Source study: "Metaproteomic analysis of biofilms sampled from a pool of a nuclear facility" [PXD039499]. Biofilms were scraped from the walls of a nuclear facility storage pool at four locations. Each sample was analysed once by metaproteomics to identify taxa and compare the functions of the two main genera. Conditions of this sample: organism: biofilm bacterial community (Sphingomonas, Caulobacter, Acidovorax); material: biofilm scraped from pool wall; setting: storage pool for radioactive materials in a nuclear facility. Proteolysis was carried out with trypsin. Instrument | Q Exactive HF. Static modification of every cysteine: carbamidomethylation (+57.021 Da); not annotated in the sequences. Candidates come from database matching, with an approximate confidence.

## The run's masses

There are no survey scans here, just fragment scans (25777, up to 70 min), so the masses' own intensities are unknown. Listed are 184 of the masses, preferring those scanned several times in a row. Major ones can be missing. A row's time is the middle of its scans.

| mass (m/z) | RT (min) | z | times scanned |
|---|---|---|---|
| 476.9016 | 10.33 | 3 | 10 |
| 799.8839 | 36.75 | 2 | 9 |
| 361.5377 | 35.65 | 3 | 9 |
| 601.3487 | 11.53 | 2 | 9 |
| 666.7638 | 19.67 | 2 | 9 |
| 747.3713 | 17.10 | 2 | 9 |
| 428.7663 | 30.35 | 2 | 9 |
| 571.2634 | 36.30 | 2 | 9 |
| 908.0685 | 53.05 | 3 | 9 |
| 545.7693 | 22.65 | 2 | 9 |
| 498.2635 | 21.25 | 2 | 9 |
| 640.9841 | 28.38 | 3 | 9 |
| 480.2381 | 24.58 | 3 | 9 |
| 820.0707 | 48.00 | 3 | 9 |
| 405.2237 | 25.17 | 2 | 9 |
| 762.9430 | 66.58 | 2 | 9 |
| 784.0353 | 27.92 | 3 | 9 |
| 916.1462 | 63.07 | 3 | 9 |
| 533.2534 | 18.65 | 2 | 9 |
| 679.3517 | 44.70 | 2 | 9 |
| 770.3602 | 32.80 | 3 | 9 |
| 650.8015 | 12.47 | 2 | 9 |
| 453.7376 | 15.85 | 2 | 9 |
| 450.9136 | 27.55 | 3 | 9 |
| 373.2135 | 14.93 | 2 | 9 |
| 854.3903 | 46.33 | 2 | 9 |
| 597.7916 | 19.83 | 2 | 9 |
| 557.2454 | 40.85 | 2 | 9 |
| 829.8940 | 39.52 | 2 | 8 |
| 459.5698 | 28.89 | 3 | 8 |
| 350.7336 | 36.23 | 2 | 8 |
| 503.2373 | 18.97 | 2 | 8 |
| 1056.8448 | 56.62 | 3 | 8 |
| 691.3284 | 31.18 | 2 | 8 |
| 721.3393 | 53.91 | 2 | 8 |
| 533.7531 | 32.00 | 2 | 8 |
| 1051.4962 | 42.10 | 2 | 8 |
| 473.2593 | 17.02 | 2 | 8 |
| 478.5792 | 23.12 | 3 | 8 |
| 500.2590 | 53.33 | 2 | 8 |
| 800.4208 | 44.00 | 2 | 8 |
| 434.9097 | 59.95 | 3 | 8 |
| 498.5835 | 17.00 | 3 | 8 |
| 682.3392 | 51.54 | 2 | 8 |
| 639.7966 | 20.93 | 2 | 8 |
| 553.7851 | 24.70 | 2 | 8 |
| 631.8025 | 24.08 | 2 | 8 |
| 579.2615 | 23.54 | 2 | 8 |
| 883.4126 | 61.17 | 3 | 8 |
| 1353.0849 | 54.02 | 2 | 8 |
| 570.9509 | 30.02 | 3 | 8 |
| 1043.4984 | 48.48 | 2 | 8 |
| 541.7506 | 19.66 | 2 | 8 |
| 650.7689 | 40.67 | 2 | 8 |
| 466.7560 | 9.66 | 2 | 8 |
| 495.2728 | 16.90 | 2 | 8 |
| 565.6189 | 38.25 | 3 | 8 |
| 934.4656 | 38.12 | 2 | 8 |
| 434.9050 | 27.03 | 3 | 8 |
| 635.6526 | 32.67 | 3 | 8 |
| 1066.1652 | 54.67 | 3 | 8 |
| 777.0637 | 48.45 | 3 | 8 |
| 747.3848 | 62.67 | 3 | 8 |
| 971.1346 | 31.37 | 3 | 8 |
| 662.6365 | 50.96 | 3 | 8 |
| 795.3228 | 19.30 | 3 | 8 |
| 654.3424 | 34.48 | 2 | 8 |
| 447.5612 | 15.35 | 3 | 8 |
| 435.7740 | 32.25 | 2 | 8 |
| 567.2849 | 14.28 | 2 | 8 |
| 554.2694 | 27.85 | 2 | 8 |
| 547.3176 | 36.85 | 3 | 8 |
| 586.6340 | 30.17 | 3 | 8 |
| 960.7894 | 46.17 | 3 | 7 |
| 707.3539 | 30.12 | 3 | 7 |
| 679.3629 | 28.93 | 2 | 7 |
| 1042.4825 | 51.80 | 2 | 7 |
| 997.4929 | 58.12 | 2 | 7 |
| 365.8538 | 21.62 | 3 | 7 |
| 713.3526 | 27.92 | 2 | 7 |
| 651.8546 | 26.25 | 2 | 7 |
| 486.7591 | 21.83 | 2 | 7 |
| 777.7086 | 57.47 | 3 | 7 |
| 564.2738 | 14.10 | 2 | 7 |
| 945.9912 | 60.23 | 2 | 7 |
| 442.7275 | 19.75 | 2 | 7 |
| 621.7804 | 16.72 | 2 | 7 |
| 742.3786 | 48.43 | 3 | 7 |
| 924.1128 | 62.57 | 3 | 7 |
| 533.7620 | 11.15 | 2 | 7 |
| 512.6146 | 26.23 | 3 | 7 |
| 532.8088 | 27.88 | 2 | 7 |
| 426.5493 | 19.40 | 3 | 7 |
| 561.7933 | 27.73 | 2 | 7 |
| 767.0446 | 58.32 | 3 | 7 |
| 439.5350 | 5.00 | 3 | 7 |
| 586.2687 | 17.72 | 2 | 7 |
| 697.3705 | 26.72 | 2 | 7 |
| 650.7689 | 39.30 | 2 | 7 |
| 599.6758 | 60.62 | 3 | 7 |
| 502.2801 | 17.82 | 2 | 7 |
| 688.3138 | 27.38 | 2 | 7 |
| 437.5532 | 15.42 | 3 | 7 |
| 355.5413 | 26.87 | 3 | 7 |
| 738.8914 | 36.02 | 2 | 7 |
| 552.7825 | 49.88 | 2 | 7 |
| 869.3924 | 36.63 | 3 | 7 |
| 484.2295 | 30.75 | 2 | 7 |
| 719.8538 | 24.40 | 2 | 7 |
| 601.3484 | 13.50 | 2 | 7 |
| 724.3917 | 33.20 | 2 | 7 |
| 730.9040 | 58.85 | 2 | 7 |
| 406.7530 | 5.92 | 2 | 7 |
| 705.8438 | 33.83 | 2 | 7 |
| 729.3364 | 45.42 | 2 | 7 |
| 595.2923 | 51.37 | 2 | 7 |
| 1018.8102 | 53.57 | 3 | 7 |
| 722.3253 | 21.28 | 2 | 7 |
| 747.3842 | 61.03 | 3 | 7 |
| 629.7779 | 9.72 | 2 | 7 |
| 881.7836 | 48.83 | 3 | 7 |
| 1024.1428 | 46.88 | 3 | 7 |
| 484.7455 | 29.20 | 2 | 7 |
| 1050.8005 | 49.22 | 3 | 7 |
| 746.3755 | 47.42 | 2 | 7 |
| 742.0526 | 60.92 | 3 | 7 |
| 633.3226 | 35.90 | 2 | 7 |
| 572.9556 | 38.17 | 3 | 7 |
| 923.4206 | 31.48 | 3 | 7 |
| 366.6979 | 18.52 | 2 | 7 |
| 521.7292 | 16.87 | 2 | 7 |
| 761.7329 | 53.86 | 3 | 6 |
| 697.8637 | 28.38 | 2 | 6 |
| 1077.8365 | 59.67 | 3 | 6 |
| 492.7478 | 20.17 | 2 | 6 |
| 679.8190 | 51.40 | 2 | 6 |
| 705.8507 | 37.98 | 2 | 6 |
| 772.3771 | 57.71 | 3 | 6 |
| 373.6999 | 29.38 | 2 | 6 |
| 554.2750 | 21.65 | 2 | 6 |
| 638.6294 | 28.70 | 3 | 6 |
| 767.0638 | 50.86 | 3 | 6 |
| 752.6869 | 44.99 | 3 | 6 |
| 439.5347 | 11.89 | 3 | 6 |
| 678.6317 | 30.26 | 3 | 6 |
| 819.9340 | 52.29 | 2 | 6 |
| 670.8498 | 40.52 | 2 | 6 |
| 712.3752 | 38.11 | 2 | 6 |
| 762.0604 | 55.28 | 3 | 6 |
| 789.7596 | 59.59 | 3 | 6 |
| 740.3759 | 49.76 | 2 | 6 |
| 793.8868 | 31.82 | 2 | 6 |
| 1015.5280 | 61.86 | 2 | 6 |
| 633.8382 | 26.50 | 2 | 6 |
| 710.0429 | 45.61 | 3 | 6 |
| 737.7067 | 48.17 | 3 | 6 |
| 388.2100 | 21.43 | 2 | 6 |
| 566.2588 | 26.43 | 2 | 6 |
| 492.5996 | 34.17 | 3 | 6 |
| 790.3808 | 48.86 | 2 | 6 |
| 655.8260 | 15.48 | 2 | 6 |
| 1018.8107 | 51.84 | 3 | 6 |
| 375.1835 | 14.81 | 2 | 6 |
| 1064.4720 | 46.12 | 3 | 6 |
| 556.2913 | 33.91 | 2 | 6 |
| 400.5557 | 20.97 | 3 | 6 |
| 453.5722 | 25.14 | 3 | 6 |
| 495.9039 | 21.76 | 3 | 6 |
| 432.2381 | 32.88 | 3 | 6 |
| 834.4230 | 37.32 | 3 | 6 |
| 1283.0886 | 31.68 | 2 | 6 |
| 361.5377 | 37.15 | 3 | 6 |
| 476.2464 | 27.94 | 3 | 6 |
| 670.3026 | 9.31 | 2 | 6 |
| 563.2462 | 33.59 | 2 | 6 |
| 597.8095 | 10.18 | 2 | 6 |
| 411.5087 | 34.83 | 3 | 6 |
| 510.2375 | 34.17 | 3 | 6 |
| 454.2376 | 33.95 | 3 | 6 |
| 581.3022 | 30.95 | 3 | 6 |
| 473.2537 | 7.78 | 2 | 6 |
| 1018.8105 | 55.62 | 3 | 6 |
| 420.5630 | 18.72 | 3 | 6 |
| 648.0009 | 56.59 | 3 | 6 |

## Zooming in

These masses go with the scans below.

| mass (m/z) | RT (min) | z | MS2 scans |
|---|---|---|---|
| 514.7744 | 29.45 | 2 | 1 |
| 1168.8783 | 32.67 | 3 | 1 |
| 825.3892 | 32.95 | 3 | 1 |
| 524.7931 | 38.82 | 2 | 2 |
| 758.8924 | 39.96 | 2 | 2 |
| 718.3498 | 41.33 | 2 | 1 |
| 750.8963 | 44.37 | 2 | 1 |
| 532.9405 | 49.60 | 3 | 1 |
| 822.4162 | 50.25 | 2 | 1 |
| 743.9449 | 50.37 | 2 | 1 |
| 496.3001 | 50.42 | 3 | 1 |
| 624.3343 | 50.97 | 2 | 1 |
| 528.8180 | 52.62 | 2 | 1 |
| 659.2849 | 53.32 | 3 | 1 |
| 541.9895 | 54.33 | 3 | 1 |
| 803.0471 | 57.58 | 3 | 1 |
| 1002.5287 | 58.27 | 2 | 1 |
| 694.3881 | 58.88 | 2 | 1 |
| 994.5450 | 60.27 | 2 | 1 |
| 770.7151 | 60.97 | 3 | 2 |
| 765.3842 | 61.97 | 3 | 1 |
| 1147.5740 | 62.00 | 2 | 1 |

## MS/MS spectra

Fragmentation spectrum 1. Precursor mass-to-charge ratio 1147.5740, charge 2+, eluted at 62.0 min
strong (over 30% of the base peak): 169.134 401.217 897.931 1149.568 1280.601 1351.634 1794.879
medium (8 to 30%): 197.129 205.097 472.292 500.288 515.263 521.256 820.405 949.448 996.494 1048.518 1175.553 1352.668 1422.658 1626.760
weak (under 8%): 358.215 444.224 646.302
Marked peaks: [(521.256, "y_5"), (820.405, "y_8 +EAV"), (949.448, "y_9 +E"), (1048.518, "y_10 +V"), (1149.568, "y_11 +T"), (1280.601, "y_12 +M"), (1351.634, "y_13 +A"), (1422.658, "y_14 +A"), (1626.760, "y_16 +GF"), (1794.879, "y_18 +PA"), (897.931, "y_18++"), (205.097, "b_2 +FG"), (401.217, "b_4 +VP"), (500.288, "b_5 +V"), (472.292, "a_5"), (169.134, "int VP-CO"), (197.129, "int VP"), (444.224, "int PAGFA"), (515.263, "int PAGFAA")]
Peptide: FGVPVPAGFAAMTVEEAVEASSK
Certainty: very strong, 98%

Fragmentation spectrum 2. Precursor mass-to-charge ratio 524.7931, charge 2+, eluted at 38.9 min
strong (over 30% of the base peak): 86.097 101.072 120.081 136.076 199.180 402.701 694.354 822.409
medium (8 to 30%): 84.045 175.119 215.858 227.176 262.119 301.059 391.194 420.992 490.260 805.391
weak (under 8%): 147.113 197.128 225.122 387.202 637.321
Marked peaks: [(175.119, "y_1 +R"), (391.194, "y_3 +SE"), (490.260, "y_4 +V"), (694.354, "y_6 +GF"), (822.409, "y_7 +Q"), (227.176, "b_2 +LL"), (805.391, "y_7-NH3"), (402.701, "y_7-H2O++"), (199.180, "a_2"), (84.045, "immonium E-H2O"), (86.097, "immonium L/I"), (101.072, "immonium Q"), (120.081, "immonium F")]
Peptide: LLQGFVSER
Certainty: very strong, 99%

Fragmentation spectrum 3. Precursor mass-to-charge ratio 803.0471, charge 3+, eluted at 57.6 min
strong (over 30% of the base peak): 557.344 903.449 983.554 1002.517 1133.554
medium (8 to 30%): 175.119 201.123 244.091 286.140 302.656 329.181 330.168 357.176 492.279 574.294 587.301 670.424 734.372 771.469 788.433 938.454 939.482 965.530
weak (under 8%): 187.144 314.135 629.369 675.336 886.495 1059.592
Marked peaks: [(175.119, "y_1 +R"), (557.344, "y_5"), (670.424, "y_6 +L"), (771.469, "y_7 +T"), (886.495, "y_8 +D"), (983.554, "y_9 +P"), (492.279, "y_9++"), (244.091, "b_3 +GAD"), (357.176, "b_4 +I"), (965.530, "y_9-H2O"), (329.181, "a_4"), (314.135, "int PDT"), (330.168, "int DTL")]
Peptide: GADIVFECAGGESMPDTLPLATR
Certainty: strong, 90%

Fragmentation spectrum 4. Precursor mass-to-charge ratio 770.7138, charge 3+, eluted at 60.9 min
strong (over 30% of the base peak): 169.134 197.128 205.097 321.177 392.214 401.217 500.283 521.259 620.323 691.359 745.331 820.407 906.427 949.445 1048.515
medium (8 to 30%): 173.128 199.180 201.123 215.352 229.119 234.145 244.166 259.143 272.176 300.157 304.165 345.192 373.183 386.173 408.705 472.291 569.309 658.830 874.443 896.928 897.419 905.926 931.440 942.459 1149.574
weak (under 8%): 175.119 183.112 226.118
Relative to scan 1, the neutral mass is about 15.99 Da heavier. Shared peaks include that scan's b_2, b_4, b_5, y_5, y_8, y_9, y_10 and y_11. Shifted by that mass, divided by the ion's charge: that scan's y_18++ to 905.926.
Marked peaks: [(234.145, "y_2 +SK"), (321.177, "y_3 +S"), (392.214, "y_4 +A"), (521.259, "y_5 +E"), (620.323, "y_6 +V"), (691.359, "y_7 +A"), (820.407, "y_8 +E"), (949.445, "y_9 +E"), (1048.515, "y_10 +V"), (1149.574, "y_11 +T"), (905.926, "y_18++"), (205.097, "b_2 +FG"), (304.165, "b_3 +V"), (401.217, "b_4 +P"), (500.283, "b_5 +V"), (931.440, "y_9-H2O"), (896.928, "y_18-H2O++"), (897.419, "y_18-NH3++"), (472.291, "a_5"), (169.134, "int VP-CO"), (173.128, "int TV-CO"), (183.112, "int TV-H2O"), (197.128, "int VP"), (201.123, "int TV"), (226.118, "int PAG"), (229.119, "int VE"), (300.157, "int EAV"), (569.309, "int PVPAGF"), (906.427, "y_18++ isotope")]
Peptide: FGVPVPAGFAAM[+15.9949]TVEEAVEASSK
Certainty: very strong, 99%

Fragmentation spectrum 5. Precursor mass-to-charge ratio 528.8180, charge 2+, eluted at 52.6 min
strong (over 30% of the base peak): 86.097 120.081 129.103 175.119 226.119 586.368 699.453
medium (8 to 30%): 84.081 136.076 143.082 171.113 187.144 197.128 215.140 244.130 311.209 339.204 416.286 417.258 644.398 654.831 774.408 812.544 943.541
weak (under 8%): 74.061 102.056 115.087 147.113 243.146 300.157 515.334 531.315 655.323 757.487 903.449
Marked peaks: [(147.113, "y_1 +K"), (416.286, "y_4 +LGV"), (531.315, "y_5 +D"), (644.398, "y_6 +L"), (757.487, "y_7 +I"), (943.541, "y_9 +GE"), (171.113, "b_2 +IG"), (300.157, "b_3 +E"), (129.103, "y_1-H2O"), (84.081, "immonium K-NH3"), (86.097, "immonium L/I"), (102.056, "immonium E")]
Peptide: IGEILDLGVK
Certainty: very strong, 98%

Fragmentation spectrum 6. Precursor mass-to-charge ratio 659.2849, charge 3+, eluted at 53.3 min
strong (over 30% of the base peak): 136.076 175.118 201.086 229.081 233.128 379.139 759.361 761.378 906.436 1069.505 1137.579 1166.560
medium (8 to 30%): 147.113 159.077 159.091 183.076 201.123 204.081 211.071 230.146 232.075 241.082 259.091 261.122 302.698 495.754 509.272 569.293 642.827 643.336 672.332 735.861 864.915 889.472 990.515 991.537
Marked peaks: [(147.113, "y_1 +K"), (509.272, "y_5"), (672.332, "y_6 +Y"), (759.361, "y_7 +S"), (906.436, "y_8 +F"), (1069.505, "y_9 +Y"), (1166.560, "y_10 +P"), (232.075, "b_2 +CA"), (379.139, "b_3 +F"), (204.081, "a_2"), (136.076, "immonium Y")]
Peptide: CAFSSQEPYFSYSGAFK
Certainty: strong, 90%

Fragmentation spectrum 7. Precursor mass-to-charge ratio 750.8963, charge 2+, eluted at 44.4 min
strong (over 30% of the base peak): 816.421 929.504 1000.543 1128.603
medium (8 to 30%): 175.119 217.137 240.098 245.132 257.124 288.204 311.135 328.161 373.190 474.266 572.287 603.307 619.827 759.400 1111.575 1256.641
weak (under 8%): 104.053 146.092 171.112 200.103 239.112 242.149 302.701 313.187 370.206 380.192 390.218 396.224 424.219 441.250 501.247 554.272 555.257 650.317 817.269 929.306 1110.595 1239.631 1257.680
Marked peaks: [(175.119, "y_1 +R"), (288.204, "y_2 +I"), (474.266, "y_4 +GE"), (603.307, "y_5 +E"), (759.400, "y_7 +GV"), (816.421, "y_8 +G"), (929.504, "y_9 +I"), (1000.543, "y_10 +A"), (1128.603, "y_11 +Q"), (245.132, "b_2 +ML"), (373.190, "b_3 +Q"), (501.247, "b_4 +Q"), (572.287, "b_5 +A"), (1110.595, "y_11-H2O"), (1111.575, "y_11-NH3"), (1239.631, "y_12-NH3"), (619.827, "y_12-H2O++"), (554.272, "b_5-H2O"), (555.257, "b_5-NH3"), (217.137, "a_2"), (171.112, "int IG"), (200.103, "int QA"), (242.149, "int LQ"), (257.124, "int QQ"), (313.187, "int QAI"), (328.161, "int QQA"), (370.206, "int LQQ"), (104.053, "immonium M")]
Peptide: MLQQAIGGVEGEIR
Certainty: very strong, 99%

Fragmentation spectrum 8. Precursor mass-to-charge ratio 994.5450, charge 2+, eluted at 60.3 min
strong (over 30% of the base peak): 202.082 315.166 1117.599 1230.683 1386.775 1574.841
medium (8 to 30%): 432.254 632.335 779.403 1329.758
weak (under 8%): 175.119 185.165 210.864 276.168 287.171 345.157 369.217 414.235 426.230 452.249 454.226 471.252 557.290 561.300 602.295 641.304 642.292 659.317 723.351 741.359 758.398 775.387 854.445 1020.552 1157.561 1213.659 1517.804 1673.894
Marked peaks: [(175.119, "y_1 +R"), (276.168, "y_2 +T"), (432.254, "y_4 +GV"), (561.300, "y_5 +E"), (632.335, "y_6 +A"), (779.403, "y_7 +F"), (1020.552, "y_9 +LQ"), (1117.599, "y_10 +P"), (1230.683, "y_11 +L"), (1329.758, "y_12 +V"), (1386.775, "y_13 +G"), (1517.804, "y_14 +M"), (1574.841, "y_15 +G"), (1673.894, "y_16 +V"), (202.082, "b_2 +SN"), (315.166, "b_3 +L"), (414.235, "b_4 +V"), (471.252, "b_5 +G"), (602.295, "b_6 +M"), (659.317, "b_7 +G"), (758.398, "b_8 +V"), (1213.659, "y_11-NH3"), (454.226, "b_5-NH3"), (641.304, "b_7-H2O"), (642.292, "b_7-NH3"), (741.359, "b_8-NH3"), (854.445, "b_9-NH3"), (287.171, "a_3"), (345.157, "int VGMG")]
Peptide: SNLVGMGVLPLQFAEGVTR
Certainty: strong, 90%

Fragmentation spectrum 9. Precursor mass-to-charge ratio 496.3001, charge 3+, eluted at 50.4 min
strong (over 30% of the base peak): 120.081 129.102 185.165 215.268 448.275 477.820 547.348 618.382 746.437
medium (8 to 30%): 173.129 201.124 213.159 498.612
Marked peaks: [(448.275, "y_4"), (547.348, "y_5 +V"), (618.382, "y_6 +A"), (746.437, "y_8 +GA"), (213.159, "b_2 +VL"), (129.102, "y_1-H2O"), (185.165, "a_2"), (173.129, "int LS-CO"), (201.124, "int LS")]
Peptide: VLLSSLQGAAVTSIK
Certainty: strong, 90%

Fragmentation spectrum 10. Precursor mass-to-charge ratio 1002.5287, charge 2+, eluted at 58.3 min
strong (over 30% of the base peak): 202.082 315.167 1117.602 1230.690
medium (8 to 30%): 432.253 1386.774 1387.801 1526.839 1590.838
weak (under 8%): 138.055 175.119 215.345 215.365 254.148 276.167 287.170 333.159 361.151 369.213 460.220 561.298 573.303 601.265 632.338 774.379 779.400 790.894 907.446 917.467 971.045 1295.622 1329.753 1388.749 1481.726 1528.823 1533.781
Compared with scan 8, the neutral mass is about 15.97 Da heavier. Shared peaks include scan 8's y_4, y_5, y_6, y_7, y_10, y_11, y_12 and y_13. Moved by the same mass: that scan's b_8 to 774.379, y_15 to 1590.838.
Marked peaks: [(175.119, "y_1 +R"), (276.167, "y_2 +T"), (432.253, "y_4 +GV"), (561.298, "y_5 +E"), (632.338, "y_6 +A"), (779.400, "y_7 +F"), (1117.602, "y_10 +PLQ"), (1230.690, "y_11 +L"), (1329.753, "y_12 +V"), (1386.774, "y_13 +G"), (1590.838, "y_15 +GM[+15.9949]"), (202.082, "b_2 +SN"), (315.167, "b_3 +L"), (774.379, "b_8"), (1526.839, "y_15-CH4SO"), (601.265, "b_6-NH3"), (287.170, "a_3"), (361.151, "int VGM[+15.9949]G")]
Peptide: SNLVGM[+15.9949]GVLPLQFAEGVTR
Certainty: very strong, 99%

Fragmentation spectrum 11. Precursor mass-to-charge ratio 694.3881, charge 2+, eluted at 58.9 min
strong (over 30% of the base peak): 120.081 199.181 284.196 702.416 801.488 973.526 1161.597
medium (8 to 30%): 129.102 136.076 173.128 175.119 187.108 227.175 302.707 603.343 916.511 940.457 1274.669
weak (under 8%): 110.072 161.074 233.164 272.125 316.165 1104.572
Marked peaks: [(175.119, "y_1 +R"), (603.343, "y_5"), (702.416, "y_6 +V"), (801.488, "y_7 +V"), (916.511, "y_8 +D"), (973.526, "y_9 +G"), (1104.572, "y_10 +M"), (1161.597, "y_11 +G"), (1274.669, "y_12 +L"), (227.175, "b_2 +IL"), (284.196, "b_3 +G"), (199.181, "a_2"), (187.108, "int VS"), (272.125, "int GDV")]
Peptide: ILGMGDVVSLVER
Certainty: strong, 90%

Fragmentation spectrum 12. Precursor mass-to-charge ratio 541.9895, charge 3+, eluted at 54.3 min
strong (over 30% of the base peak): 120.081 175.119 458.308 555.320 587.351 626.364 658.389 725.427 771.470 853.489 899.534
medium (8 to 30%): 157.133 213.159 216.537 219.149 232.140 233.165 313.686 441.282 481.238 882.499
Marked peaks: [(175.119, "y_1 +R"), (232.140, "y_2 +G"), (458.308, "y_4 +LL"), (587.351, "y_5 +E"), (658.389, "y_6 +A"), (771.470, "y_7 +I"), (899.534, "y_8 +Q"), (441.282, "b_5"), (555.320, "b_6 +N"), (626.364, "b_7 +A"), (313.686, "b_7++"), (725.427, "b_8 +V"), (853.489, "b_9 +Q"), (882.499, "y_8-NH3"), (120.081, "b_3-H2O++")]
Peptide: KGAALNAVQIAELLGR
Certainty: very strong, 99%

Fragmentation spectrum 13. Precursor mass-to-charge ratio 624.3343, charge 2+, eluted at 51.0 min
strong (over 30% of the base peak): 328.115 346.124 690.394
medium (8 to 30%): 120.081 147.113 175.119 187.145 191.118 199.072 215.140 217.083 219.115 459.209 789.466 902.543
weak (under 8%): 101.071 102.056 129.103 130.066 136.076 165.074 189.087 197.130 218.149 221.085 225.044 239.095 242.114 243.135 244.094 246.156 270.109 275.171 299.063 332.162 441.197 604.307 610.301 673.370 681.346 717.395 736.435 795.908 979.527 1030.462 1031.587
Marked peaks: [(175.119, "y_1 +R"), (246.156, "y_2 +A"), (690.394, "y_6"), (789.466, "y_7 +V"), (902.543, "y_8 +L"), (1031.587, "y_9 +E"), (217.083, "b_2 +DT"), (346.124, "b_3 +E"), (459.209, "b_4 +L"), (673.370, "y_6-NH3"), (199.072, "b_2-H2O"), (328.115, "b_3-H2O"), (441.197, "b_4-H2O"), (189.087, "a_2"), (197.130, "int VP"), (215.140, "int EL-CO"), (243.135, "int EL"), (332.162, "int PYA"), (102.056, "immonium E"), (136.076, "immonium Y")]
Peptide: DTELVPYAIAR
Certainty: very strong, 99%

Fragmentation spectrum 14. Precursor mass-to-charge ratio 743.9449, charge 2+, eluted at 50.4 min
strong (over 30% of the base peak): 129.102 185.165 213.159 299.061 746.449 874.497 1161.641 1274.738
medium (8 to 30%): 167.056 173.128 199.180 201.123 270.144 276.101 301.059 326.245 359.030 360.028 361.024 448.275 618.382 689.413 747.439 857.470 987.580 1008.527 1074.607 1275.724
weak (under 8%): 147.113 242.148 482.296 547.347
Same neutral mass as scan 9, in a different charge state and at about the same time. Recurring here: that scan's b_2, y_4, y_5, y_6 and y_8.
Marked peaks: [(147.113, "y_1 +K"), (448.275, "y_4 +TSI"), (547.347, "y_5 +V"), (618.382, "y_6 +A"), (689.413, "y_7 +A"), (746.449, "y_8 +G"), (874.497, "y_9 +Q"), (987.580, "y_10 +L"), (1074.607, "y_11 +S"), (1161.641, "y_12 +S"), (1274.738, "y_13 +L"), (213.159, "b_2 +VL"), (326.245, "b_3 +L"), (129.102, "y_1-H2O"), (857.470, "y_9-NH3"), (482.296, "b_5-H2O"), (185.165, "a_2"), (173.128, "int LS-CO"), (201.123, "int LS"), (242.148, "int LQ")]
Peptide: VLLSSLQGAAVTSIK
Certainty: very strong, 99%

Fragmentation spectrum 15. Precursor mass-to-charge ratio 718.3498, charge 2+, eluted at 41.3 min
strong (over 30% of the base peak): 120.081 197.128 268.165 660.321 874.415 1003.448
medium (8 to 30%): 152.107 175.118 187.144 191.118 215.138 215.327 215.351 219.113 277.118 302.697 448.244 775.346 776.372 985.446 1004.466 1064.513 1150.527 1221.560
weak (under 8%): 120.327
Marked peaks: [(448.244, "y_4"), (660.321, "y_6 +PD"), (775.346, "y_7 +D"), (874.415, "y_8 +V"), (1003.448, "y_9 +E"), (1150.527, "y_10 +F"), (1221.560, "y_11 +A"), (215.138, "b_2 +LT"), (776.372, "b_7"), (985.446, "y_9-H2O"), (197.128, "b_2-H2O"), (268.165, "b_3-H2O"), (187.144, "a_2"), (191.118, "int AF-CO"), (219.113, "int AF"), (277.118, "int FE"), (120.081, "immonium F")]
Peptide: LTAFEVDPDTEAK
Certainty: very strong, 99%

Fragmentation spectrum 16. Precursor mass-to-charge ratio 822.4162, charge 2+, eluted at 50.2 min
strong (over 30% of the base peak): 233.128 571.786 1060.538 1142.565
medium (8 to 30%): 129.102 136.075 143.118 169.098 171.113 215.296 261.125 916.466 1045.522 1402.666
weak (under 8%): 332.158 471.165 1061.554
Marked peaks: [(916.466, "y_8"), (1045.522, "y_9 +E"), (1142.565, "y_10 +P"), (571.786, "y_10++"), (1402.666, "y_12 +PY"), (171.113, "b_2 +AV"), (143.118, "a_2"), (169.098, "int AP"), (233.128, "int PY-CO"), (261.125, "int PY"), (332.158, "int APY"), (136.075, "immonium Y")]
Peptide: AVAPYPEDEGLDLVR
Certainty: strong, 90%

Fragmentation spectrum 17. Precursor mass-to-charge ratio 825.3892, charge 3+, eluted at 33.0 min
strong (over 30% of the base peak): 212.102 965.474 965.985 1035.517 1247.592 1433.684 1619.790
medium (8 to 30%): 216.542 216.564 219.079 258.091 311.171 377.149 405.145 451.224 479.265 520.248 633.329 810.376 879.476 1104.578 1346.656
Marked peaks: -
Peptide: no reliable match

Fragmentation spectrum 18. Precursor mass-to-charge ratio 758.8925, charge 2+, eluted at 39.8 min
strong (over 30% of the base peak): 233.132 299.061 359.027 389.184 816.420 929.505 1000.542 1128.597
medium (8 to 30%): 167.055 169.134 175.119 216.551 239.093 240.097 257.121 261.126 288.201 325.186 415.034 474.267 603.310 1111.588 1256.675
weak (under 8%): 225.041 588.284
Relative to scan 7, this peptide measures about 15.99 Da heavier. Shared peaks include that scan's y_1, y_2, y_4, y_5, y_8, y_9, y_10 and y_11. Shifted by that mass: that scan's b_2 to 261.126, b_3 to 389.184, b_5 to 588.284.
Marked peaks: [(175.119, "y_1 +R"), (288.201, "y_2 +I"), (474.267, "y_4 +GE"), (603.310, "y_5 +E"), (816.420, "y_8 +GGV"), (929.505, "y_9 +I"), (1000.542, "y_10 +A"), (1128.597, "y_11 +Q"), (261.126, "b_2 +M[+15.9949]L"), (389.184, "b_3 +Q"), (588.284, "b_5 +QA"), (325.186, "b_3-CH4SO"), (233.132, "a_2")]
Peptide: M[+15.9949]LQQAIGGVEGEIR
Certainty: very strong, 99%

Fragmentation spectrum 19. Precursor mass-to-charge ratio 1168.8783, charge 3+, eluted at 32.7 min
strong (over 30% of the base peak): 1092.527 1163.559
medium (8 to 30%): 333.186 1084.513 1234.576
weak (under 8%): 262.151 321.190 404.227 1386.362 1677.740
Marked peaks: [(262.151, "y_2 +SR"), (333.186, "y_3 +A"), (404.227, "y_4 +A"), (1163.559, "y_13"), (1234.576, "y_14 +A"), (1677.740, "y_19"), (1092.527, "y_24++")]
Peptide: TDSAGAASSTQSGAGAPPIAQGGSNQAGGGGQGAQFAASR isolated at M+1
Certainty: weak, 60%
Other contenders: something else (weak, 40%)

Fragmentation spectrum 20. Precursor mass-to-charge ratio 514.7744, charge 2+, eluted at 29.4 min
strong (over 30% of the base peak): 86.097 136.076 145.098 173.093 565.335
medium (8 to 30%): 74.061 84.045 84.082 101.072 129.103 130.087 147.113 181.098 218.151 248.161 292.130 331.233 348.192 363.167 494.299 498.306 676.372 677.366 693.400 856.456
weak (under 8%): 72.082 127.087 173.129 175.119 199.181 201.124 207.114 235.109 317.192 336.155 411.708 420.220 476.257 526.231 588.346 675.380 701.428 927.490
Marked peaks: [(147.113, "y_1 +K"), (218.151, "y_2 +A"), (331.233, "y_3 +L"), (494.299, "y_4 +Y"), (565.335, "y_5 +A"), (693.400, "y_6 +Q"), (856.456, "y_7 +Y"), (927.490, "y_8 +A"), (173.093, "b_2 +TA"), (336.155, "b_3 +Y"), (129.103, "y_1-H2O"), (130.087, "y_1-NH3"), (201.124, "y_2-NH3"), (676.372, "y_6-NH3"), (420.220, "y_7-NH3++"), (74.061, "a_1"), (145.098, "a_2"), (207.114, "int AY-CO"), (235.109, "int AY"), (292.130, "int YQ"), (348.192, "int AYL"), (363.167, "int AYQ"), (526.231, "int YQAY"), (84.045, "immonium Q-NH3"), (84.082, "immonium K-NH3"), (86.097, "immonium L/I"), (101.072, "immonium Q"), (136.076, "immonium Y")]
Peptide: TAYQAYLAK
Certainty: very strong, 99%

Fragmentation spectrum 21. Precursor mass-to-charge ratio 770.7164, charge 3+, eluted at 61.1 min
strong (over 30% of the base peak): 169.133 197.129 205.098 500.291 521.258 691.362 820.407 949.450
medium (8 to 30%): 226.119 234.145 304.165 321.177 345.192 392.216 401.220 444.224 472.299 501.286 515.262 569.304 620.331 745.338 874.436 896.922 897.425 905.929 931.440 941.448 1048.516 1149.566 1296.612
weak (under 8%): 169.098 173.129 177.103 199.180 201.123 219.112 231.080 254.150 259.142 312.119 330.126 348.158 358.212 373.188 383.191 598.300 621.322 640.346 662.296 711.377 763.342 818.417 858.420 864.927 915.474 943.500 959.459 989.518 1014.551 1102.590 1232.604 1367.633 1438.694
Same precursor as scan 4 and at about the same time. The peaks in common include that scan's y_5, y_6, y_7, y_8, y_9, y_10, y_11 and y_18++.
Marked peaks: [(234.145, "y_2 +SK"), (321.177, "y_3 +S"), (392.216, "y_4 +A"), (521.258, "y_5 +E"), (620.331, "y_6 +V"), (691.362, "y_7 +A"), (820.407, "y_8 +E"), (949.450, "y_9 +E"), (1048.516, "y_10 +V"), (1149.566, "y_11 +T"), (1296.612, "y_12 +M[+15.9949]"), (1367.633, "y_13 +A"), (1438.694, "y_14 +A"), (905.929, "y_18++"), (205.098, "b_2 +FG"), (304.165, "b_3 +V"), (401.220, "b_4 +P"), (500.291, "b_5 +V"), (943.500, "b_10"), (1014.551, "b_11 +A"), (931.440, "y_9-H2O"), (1232.604, "y_12-CH4SO"), (896.922, "y_18-H2O++"), (897.425, "y_18-NH3++"), (177.103, "a_2"), (169.098, "int PA"), (169.133, "int VP-CO"), (173.129, "int TV-CO"), (197.129, "int VP"), (201.123, "int TV"), (219.112, "int FA"), (226.119, "int PAG"), (254.150, "int GVP"), (348.158, "int M[+15.9949]TV"), (373.188, "int PAGF"), (444.224, "int PAGFA"), (515.262, "int PAGFAA")]
Peptide: FGVPVPAGFAAM[+15.9949]TVEEAVEASSK
Certainty: very strong, 99%

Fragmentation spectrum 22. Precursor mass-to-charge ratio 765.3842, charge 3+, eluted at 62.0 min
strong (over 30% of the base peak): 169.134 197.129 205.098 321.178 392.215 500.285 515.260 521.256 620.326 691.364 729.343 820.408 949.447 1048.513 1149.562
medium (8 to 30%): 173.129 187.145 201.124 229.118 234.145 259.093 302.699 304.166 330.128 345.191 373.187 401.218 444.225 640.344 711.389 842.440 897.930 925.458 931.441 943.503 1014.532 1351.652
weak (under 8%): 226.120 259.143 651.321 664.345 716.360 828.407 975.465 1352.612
Same neutral mass as scan 1, in a different charge state and at about the same time. Shared peaks include that scan's b_5, y_5, y_8, y_9, y_10, y_11, y_13 and y_18++.
Marked peaks: [(234.145, "y_2 +SK"), (321.178, "y_3 +S"), (392.215, "y_4 +A"), (521.256, "y_5 +E"), (620.326, "y_6 +V"), (691.364, "y_7 +A"), (820.408, "y_8 +E"), (949.447, "y_9 +E"), (1048.513, "y_10 +V"), (1149.562, "y_11 +T"), (1351.652, "y_13 +AM"), (897.930, "y_18++"), (716.360, "y_22+++"), (205.098, "b_2 +FG"), (304.166, "b_3 +V"), (401.218, "b_4 +P"), (500.285, "b_5 +V"), (943.503, "b_10"), (1014.532, "b_11 +A"), (931.441, "y_9-H2O"), (169.134, "int VP-CO"), (173.129, "int TV-CO"), (197.129, "int VP"), (201.124, "int TV"), (226.120, "int PAG"), (229.118, "int VE"), (259.093, "int EE"), (330.128, "int EEA"), (373.187, "int PAGF"), (444.225, "int PAGFA"), (515.260, "int PAGFAA")]
Peptide: FGVPVPAGFAAMTVEEAVEASSK
Certainty: very strong, 99%

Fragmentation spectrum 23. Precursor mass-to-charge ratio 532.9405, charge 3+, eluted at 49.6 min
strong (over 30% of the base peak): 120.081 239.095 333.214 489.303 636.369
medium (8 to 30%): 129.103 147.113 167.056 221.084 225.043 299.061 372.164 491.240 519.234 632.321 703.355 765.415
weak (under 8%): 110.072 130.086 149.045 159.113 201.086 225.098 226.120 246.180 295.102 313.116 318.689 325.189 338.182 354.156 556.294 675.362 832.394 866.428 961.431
Marked peaks: [(147.113, "y_1 +K"), (246.180, "y_2 +V"), (333.214, "y_3 +S"), (489.303, "y_5 +GV"), (636.369, "y_6 +F"), (318.689, "y_6++"), (765.415, "y_7 +E"), (372.164, "b_3 +FSH"), (519.234, "b_4 +F"), (632.321, "b_5 +L"), (703.355, "b_6 +A"), (832.394, "b_7 +E"), (961.431, "b_8 +E"), (129.103, "y_1-H2O"), (130.086, "y_1-NH3"), (354.156, "b_3-H2O"), (491.240, "a_4"), (675.362, "a_6"), (201.086, "int AE"), (225.098, "int SH"), (110.072, "immonium H"), (120.081, "immonium F")]
Peptide: FSHFLAEEFGVSVK
Certainty: very strong, 99%

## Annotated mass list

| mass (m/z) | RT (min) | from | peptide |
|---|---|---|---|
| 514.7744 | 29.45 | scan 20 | TAYQAYLAK |
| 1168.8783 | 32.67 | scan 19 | TDSAGAASSTQSGAGAPPIAQGGSNQAGGGGQGAQFAASR isolated at M+1 (uncertain) |
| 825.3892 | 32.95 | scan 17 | not assigned |
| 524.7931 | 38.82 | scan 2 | LLQGFVSER |
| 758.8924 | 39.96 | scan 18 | M[+15.9949]LQQAIGGVEGEIR |
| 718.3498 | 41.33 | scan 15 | LTAFEVDPDTEAK |
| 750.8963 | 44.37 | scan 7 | MLQQAIGGVEGEIR |
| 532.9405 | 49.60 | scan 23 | FSHFLAEEFGVSVK |
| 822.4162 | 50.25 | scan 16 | AVAPYPEDEGLDLVR |
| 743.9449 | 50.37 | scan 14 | VLLSSLQGAAVTSIK |
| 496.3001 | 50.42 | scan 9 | VLLSSLQGAAVTSIK |
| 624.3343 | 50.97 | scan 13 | DTELVPYAIAR |
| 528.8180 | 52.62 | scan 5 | IGEILDLGVK |
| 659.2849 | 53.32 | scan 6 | CAFSSQEPYFSYSGAFK |
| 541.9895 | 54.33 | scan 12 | KGAALNAVQIAELLGR |
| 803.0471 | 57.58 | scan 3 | GADIVFECAGGESMPDTLPLATR |
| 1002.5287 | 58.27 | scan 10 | SNLVGM[+15.9949]GVLPLQFAEGVTR |
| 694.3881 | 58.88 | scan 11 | ILGMGDVVSLVER |
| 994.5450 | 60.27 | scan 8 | SNLVGMGVLPLQFAEGVTR |
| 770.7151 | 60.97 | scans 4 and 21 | FGVPVPAGFAAM[+15.9949]TVEEAVEASSK |
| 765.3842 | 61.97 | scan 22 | FGVPVPAGFAAMTVEEAVEASSK |
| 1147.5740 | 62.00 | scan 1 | FGVPVPAGFAAMTVEEAVEASSK |